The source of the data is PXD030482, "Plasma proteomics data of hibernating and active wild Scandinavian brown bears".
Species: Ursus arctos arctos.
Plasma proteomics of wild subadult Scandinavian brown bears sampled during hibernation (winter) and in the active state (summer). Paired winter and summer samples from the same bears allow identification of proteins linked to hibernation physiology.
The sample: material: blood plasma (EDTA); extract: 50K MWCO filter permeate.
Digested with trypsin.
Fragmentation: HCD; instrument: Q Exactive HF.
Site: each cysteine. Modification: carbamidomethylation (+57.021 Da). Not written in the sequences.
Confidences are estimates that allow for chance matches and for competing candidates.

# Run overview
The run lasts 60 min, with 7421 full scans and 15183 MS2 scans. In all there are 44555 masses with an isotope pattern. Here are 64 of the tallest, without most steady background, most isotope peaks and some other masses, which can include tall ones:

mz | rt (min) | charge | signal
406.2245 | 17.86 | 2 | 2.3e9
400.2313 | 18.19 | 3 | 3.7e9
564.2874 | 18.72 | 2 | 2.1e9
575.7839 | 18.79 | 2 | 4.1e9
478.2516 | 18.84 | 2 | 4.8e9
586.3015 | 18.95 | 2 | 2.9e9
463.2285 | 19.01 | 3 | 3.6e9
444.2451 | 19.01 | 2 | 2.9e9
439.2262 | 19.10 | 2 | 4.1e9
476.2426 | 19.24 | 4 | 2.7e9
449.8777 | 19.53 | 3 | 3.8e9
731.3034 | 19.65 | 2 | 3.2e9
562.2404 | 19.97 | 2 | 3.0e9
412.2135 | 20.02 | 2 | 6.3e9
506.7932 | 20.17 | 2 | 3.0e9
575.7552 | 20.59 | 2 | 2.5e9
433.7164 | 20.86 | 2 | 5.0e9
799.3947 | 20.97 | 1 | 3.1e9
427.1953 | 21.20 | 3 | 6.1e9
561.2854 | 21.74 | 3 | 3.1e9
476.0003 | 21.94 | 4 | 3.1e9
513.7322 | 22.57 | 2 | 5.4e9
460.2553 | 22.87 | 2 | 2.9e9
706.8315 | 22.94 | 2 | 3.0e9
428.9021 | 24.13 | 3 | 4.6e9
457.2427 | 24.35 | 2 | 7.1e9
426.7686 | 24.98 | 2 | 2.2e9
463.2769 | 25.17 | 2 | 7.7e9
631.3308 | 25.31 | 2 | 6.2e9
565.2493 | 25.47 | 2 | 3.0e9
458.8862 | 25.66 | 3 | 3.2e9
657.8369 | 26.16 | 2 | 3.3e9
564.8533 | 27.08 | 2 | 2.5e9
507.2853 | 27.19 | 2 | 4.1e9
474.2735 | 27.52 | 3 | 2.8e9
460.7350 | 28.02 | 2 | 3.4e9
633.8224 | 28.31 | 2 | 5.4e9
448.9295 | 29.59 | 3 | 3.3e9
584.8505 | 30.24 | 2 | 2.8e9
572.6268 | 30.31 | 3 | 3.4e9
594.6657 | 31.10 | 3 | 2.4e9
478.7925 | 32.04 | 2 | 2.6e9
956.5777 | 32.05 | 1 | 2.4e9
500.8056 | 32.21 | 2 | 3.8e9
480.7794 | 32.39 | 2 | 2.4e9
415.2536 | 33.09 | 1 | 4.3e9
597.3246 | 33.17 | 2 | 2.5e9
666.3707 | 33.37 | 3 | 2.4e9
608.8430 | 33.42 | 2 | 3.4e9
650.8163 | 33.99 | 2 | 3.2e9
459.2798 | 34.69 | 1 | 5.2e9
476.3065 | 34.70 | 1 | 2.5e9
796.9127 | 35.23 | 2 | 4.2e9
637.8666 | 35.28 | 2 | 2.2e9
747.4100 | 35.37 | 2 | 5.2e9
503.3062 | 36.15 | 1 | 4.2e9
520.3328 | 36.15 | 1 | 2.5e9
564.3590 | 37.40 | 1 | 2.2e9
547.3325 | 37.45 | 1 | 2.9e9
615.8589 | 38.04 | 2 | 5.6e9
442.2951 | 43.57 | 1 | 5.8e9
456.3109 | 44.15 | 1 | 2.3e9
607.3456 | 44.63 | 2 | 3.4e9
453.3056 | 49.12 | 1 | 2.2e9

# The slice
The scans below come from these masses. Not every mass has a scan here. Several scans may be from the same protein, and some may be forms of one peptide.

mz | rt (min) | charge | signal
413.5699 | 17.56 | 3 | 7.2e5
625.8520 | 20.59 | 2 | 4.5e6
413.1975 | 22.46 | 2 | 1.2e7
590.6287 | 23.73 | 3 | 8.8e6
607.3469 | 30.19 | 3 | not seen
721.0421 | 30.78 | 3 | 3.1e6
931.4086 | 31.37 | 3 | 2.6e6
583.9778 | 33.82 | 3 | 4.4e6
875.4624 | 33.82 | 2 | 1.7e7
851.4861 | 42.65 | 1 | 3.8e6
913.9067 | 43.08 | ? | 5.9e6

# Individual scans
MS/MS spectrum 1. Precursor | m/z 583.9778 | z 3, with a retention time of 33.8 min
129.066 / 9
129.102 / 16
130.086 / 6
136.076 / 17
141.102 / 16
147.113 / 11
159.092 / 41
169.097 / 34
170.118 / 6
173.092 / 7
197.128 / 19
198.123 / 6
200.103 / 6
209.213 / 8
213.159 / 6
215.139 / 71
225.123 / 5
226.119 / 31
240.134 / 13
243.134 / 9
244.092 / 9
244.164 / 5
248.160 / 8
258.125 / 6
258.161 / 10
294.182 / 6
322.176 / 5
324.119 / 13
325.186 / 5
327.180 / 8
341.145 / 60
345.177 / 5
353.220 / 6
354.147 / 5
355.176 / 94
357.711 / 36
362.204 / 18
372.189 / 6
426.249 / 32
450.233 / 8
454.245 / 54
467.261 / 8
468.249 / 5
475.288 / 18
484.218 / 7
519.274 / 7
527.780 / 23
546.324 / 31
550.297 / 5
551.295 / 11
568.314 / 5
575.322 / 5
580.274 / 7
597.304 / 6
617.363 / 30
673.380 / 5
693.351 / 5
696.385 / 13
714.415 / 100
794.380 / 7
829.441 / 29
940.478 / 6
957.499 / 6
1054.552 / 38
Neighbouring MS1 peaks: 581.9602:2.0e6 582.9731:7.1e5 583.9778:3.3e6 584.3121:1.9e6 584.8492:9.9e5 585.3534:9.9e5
Possible peptides:
  EIPAWVPQDPAALNTK (confidence 0.99)
Source protein: Alpha-2-glycoprotein 1, zinc-binding (AZGP1, A0A452QYK8, Ursus americanus)
Fragment assignments: [(129.102, "y1-H2O"), (130.086, "y1-NH3"), (141.102, "int PA-CO"), (147.113, "y1"), (159.092, "imm(W)"), (169.097, "int PA"), (173.092, "y3-NH3(2+)"), (197.128, "int VP"), (198.123, "int PQ-CO"), (215.139, "a2"), (225.123, "b2-H2O"), (226.119, "int PQ"), (240.134, "int PAA"), (243.134, "b2"), (244.092, "int QD"), (248.160, "y2"), (258.125, "int AW"), (322.176, "b3-H2O"), (325.186, "int VPQ"), (341.145, "int PQD"), (345.177, "y3-NH3"), (353.220, "int PAAL"), (355.176, "int PAW"), (357.711, "y7(2+)"), (362.204, "y3"), (454.245, "int PAWV"), (467.261, "int PAALN"), (475.288, "y4"), (527.780, "y10(2+)"), (546.324, "y5"), (551.295, "int PAWVP"), (568.314, "y11-H2O(2+)"), (580.274, "int PQDPAA"), (597.304, "b5"), (617.363, "y6"), (714.415, "y7"), (829.441, "y8"), (940.478, "y9-NH3"), (957.499, "y9"), (1054.552, "y10")]

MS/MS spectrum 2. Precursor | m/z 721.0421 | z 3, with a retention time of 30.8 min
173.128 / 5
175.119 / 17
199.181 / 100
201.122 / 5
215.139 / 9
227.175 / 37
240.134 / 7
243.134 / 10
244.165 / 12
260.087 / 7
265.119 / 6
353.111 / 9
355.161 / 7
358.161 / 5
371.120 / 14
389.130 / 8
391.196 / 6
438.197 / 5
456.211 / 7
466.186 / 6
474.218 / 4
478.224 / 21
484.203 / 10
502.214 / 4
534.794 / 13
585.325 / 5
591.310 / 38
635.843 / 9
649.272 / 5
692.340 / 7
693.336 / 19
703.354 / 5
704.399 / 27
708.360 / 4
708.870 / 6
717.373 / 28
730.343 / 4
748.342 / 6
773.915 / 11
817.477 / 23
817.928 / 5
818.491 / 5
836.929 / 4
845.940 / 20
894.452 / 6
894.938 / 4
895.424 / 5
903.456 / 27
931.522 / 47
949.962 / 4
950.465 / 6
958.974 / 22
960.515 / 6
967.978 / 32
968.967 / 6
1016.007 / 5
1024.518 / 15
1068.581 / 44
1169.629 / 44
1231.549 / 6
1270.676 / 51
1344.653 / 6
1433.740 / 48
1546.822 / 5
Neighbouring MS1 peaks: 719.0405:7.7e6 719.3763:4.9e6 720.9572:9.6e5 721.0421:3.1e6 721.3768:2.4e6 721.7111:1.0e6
Possible peptides:
  ILEDGSIYTTHNLILSSER (confidence 0.99)
Source protein: Desmocollin 1 (DSC1, A0A452RWQ1, Ursus americanus)
Fragment assignments: [(173.128, "int SI-CO"), (175.119, "y1"), (199.181, "a2"), (201.122, "int SI"), (215.139, "int LE-CO"), (227.175, "b2"), (243.134, "int LE"), (260.087, "int DGS"), (265.119, "int YT"), (358.161, "int LED"), (389.130, "int EDGS"), (391.196, "y3"), (478.224, "y4"), (534.794, "y9(2+)"), (591.310, "y5"), (635.843, "y11(2+)"), (704.399, "y6"), (717.373, "y12(2+)"), (773.915, "y13(2+)"), (817.477, "y7"), (836.929, "y15-H2O(2+)"), (845.940, "y15(2+)"), (894.452, "y16-H2O(2+)"), (894.938, "y16-NH3(2+)"), (903.456, "y16(2+)"), (931.522, "y8"), (958.974, "y17-H2O(2+)"), (967.978, "y17(2+)"), (1016.007, "y18-NH3(2+)"), (1024.518, "y18(2+)"), (1068.581, "y9"), (1169.629, "y10"), (1270.676, "y11"), (1344.653, "b12"), (1433.740, "y12"), (1546.822, "y13")]

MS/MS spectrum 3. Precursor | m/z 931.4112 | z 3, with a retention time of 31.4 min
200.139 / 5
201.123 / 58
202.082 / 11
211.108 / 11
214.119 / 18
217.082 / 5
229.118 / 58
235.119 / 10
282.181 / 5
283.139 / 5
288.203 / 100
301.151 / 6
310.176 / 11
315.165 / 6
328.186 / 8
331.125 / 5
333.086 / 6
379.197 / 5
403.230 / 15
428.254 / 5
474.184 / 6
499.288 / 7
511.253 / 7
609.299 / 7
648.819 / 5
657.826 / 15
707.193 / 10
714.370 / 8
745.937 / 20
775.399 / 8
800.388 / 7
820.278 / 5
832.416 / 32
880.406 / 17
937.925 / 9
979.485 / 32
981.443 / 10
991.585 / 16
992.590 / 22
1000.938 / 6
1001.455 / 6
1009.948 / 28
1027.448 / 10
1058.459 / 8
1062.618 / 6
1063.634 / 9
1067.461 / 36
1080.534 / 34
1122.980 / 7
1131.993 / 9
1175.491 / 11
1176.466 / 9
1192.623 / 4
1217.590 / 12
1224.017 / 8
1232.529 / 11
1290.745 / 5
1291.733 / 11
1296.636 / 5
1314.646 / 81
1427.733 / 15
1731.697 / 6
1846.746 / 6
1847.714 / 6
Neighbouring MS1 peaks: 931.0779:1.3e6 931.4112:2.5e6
Possible peptides: unknown

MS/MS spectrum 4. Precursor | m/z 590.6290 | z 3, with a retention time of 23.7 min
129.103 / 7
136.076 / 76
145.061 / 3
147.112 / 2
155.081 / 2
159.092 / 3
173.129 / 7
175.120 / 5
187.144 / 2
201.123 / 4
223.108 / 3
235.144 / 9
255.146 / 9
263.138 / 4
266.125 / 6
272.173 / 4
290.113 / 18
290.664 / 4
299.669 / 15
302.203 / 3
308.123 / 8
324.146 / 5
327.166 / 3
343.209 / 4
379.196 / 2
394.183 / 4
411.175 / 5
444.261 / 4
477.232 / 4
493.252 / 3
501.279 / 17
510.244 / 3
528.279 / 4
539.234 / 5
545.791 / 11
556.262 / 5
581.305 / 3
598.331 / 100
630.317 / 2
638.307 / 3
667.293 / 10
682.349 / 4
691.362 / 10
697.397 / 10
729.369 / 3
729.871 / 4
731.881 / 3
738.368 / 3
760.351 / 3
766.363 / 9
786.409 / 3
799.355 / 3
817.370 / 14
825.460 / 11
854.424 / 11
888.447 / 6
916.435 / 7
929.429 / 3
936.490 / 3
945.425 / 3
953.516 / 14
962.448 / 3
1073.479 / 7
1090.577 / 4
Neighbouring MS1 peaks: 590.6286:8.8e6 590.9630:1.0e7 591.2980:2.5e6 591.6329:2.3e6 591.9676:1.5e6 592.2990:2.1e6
Possible peptides:
  GSYVSWHQQVPGTAPR (confidence 0.75)
  other (confidence 0.25)
Fragment assignments: [(136.076, "imm(Y)"), (145.061, "b2"), (155.081, "int PG"), (159.092, "imm(W)"), (175.120, "y1"), (235.144, "int YV-CO"), (255.146, "y2-NH3"), (263.138, "int YV"), (266.125, "int HQ"), (272.173, "y2"), (290.113, "b3-H2O"), (290.664, "y6-H2O(2+)"), (299.669, "y6(2+)"), (308.123, "b3"), (324.146, "int WH"), (327.166, "int PGTA"), (343.209, "y3"), (394.183, "int HQQ"), (411.175, "int SWH"), (444.261, "y4"), (493.252, "int HQQV"), (501.279, "y5"), (510.244, "int VSWH"), (539.234, "int SWHQ"), (545.791, "y10(2+)"), (581.305, "y6-NH3"), (598.331, "y6"), (630.317, "y11-NH3(2+)"), (682.349, "y12(2+)"), (697.397, "y7"), (731.881, "y13(2+)"), (799.355, "b7-H2O"), (817.370, "b7"), (825.460, "y8"), (936.490, "y9-NH3"), (945.425, "b8"), (953.516, "y9"), (1073.479, "b9"), (1090.577, "y10")]

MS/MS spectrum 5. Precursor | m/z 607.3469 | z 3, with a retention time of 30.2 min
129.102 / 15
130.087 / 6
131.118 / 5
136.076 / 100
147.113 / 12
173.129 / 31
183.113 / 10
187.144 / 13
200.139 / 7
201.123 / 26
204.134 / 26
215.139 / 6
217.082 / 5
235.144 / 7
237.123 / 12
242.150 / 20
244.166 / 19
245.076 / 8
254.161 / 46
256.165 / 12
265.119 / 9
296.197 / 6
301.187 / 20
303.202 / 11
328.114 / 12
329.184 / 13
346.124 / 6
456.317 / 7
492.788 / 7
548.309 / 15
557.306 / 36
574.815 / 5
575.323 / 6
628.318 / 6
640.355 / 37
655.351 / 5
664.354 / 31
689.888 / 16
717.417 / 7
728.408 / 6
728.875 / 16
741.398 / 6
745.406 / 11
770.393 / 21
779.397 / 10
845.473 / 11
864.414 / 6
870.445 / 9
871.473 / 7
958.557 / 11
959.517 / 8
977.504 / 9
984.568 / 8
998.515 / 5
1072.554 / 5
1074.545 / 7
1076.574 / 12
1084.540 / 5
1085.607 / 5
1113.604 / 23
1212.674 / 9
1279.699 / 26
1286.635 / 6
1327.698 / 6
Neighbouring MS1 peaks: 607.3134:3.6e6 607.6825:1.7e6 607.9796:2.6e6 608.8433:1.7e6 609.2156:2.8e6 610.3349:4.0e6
Possible peptides:
  ISLQVPSHLQAETLVGK (confidence 0.99)
Source protein: Desmocollin 1 (DSC1, A0A452RWQ1, Ursus americanus)
Fragment assignments: [(129.102, "y1-H2O"), (130.087, "y1-NH3"), (147.113, "y1"), (173.129, "a2"), (183.113, "b2-H2O"), (201.123, "b2"), (204.134, "y2"), (296.197, "b3-H2O"), (303.202, "y3"), (329.184, "int SLQ"), (548.309, "y10(2+)"), (640.355, "y12(2+)"), (689.888, "y13(2+)"), (717.417, "y7"), (745.406, "y14-NH3(2+)"), (845.473, "y8"), (958.557, "y9"), (1085.607, "b10-H2O"), (1279.699, "y12")]

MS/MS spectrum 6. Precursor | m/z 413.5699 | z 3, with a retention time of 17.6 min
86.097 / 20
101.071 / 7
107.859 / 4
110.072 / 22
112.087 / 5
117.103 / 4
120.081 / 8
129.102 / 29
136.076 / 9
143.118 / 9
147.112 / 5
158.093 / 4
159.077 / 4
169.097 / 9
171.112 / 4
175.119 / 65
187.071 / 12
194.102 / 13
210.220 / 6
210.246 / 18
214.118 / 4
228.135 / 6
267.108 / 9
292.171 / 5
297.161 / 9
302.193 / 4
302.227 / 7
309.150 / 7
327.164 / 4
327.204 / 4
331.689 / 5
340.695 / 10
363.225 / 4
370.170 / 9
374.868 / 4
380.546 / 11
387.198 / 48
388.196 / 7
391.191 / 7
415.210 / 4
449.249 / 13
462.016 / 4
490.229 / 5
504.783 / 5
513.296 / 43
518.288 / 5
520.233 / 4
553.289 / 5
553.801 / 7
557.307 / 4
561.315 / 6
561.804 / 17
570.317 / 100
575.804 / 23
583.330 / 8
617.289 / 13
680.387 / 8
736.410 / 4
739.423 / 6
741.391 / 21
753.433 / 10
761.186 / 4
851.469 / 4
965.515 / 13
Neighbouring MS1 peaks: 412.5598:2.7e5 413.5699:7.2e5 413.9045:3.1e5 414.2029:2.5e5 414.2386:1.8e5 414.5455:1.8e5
Possible peptides:
  VNKRPSGIPDR (confidence 0.75)
  other (confidence 0.25)
Fragment assignments: [(86.097, "imm(L/I)"), (112.087, "imm(R-NH3)"), (143.118, "int GI-CO"), (158.093, "y1-NH3"), (171.112, "int GI"), (175.119, "y1"), (194.102, "y3(2+)"), (214.118, "b2"), (370.170, "y3-NH3"), (380.546, "y10(3+)"), (387.198, "y3"), (449.249, "y8(2+)"), (504.783, "y9-NH3(2+)"), (513.296, "y9(2+)"), (557.307, "y5"), (561.315, "y10-H2O(2+)"), (561.804, "y10-NH3(2+)"), (570.317, "y10(2+)"), (739.423, "b7"), (741.391, "y7")]

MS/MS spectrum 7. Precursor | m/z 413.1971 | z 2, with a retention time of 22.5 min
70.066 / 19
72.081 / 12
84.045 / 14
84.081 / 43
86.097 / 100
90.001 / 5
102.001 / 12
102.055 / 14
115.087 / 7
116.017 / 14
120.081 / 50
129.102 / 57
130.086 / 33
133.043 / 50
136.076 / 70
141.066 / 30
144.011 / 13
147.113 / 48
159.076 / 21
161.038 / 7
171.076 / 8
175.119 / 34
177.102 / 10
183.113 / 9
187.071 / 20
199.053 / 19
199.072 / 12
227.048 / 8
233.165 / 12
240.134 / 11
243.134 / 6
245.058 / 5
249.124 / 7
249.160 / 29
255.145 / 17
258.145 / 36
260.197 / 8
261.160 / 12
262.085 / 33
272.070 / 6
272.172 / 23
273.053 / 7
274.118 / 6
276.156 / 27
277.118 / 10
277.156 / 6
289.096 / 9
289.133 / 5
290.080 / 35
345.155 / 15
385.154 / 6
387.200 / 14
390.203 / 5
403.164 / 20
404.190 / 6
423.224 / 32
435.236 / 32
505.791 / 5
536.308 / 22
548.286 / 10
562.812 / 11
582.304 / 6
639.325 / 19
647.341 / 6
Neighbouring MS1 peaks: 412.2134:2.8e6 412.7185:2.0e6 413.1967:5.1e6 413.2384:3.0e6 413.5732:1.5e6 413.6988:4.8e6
Possible peptides:
  ADGFYPR (confidence 0.85)
  other (confidence 0.15)
Source protein: Alpha-2-glycoprotein 1, zinc-binding (AZGP1, A0A452QYK8, Ursus americanus)
Fragment assignments: [(70.066, "imm(P)"), (120.081, "imm(F)"), (136.076, "imm(Y)"), (159.076, "a2"), (175.119, "y1"), (187.071, "b2"), (255.145, "y2-NH3"), (272.172, "y2"), (404.190, "precursor-H2O(2+)"), (435.236, "y3"), (582.304, "y4"), (639.325, "y5")]

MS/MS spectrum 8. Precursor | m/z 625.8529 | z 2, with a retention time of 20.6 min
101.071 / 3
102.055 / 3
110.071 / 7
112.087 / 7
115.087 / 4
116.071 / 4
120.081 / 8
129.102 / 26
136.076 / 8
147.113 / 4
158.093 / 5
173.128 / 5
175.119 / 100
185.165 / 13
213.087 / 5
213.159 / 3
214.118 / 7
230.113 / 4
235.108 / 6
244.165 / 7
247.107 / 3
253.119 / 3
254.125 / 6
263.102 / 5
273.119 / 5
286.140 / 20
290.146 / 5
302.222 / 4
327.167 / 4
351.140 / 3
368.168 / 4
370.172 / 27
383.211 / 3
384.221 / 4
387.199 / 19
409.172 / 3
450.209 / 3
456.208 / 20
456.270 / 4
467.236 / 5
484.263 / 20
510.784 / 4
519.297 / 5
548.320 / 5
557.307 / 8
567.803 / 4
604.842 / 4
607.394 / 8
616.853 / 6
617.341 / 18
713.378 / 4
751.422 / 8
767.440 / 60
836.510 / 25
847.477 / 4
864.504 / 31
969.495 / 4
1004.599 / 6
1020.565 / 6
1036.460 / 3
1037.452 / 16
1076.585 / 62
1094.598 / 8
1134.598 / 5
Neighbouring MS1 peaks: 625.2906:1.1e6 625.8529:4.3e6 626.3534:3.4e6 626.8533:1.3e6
Possible peptides:
  VNNRPLGIPDR (confidence 0.75)
  other (confidence 0.25)
Fragment assignments: [(112.087, "imm(R-NH3)"), (158.093, "y1-NH3"), (175.119, "y1"), (213.087, "int PD"), (214.118, "b2"), (273.119, "y2-NH3"), (290.146, "y2"), (370.172, "y3-NH3"), (384.221, "y7(2+)"), (387.199, "y3"), (456.270, "a4"), (467.236, "b4-NH3"), (484.263, "b4"), (510.784, "y9-NH3(2+)"), (519.297, "y9(2+)"), (557.307, "y5"), (567.803, "y10-NH3(2+)"), (616.853, "precursor-H2O(2+)"), (617.341, "precursor-NH3(2+)"), (751.422, "b7"), (767.440, "y7"), (836.510, "a8"), (847.477, "b8-NH3"), (864.504, "b8"), (1020.565, "y9-NH3"), (1076.585, "b10"), (1134.598, "y10-NH3")]

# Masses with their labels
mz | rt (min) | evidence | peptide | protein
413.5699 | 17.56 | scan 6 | VNKRPSGIPDR (uncertain) | -
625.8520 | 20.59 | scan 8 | VNNRPLGIPDR (uncertain) | -
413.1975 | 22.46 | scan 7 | ADGFYPR | AZGP1
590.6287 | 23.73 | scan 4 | GSYVSWHQQVPGTAPR (uncertain) | -
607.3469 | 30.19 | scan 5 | ISLQVPSHLQAETLVGK | DSC1
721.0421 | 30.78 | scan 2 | ILEDGSIYTTHNLILSSER | DSC1
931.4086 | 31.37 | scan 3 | not assigned | -
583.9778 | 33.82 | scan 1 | EIPAWVPQDPAALNTK | AZGP1
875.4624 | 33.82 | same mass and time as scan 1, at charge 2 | EIPAWVPQDPAALNTK | AZGP1
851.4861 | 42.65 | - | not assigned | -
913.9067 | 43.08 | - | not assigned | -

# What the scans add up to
- Scans 1 and 7: 2 peptides of Alpha-2-glycoprotein 1, zinc-binding (AZGP1, A0A452QYK8, Ursus americanus). These scans cover residues 150-165 and 227-233 of its 311 residues.
- Scans 2 and 5: 2 peptides of Desmocollin 1 (DSC1, A0A452RWQ1, Ursus americanus). These scans cover residues 33-49 and 71-89 of its 896 residues.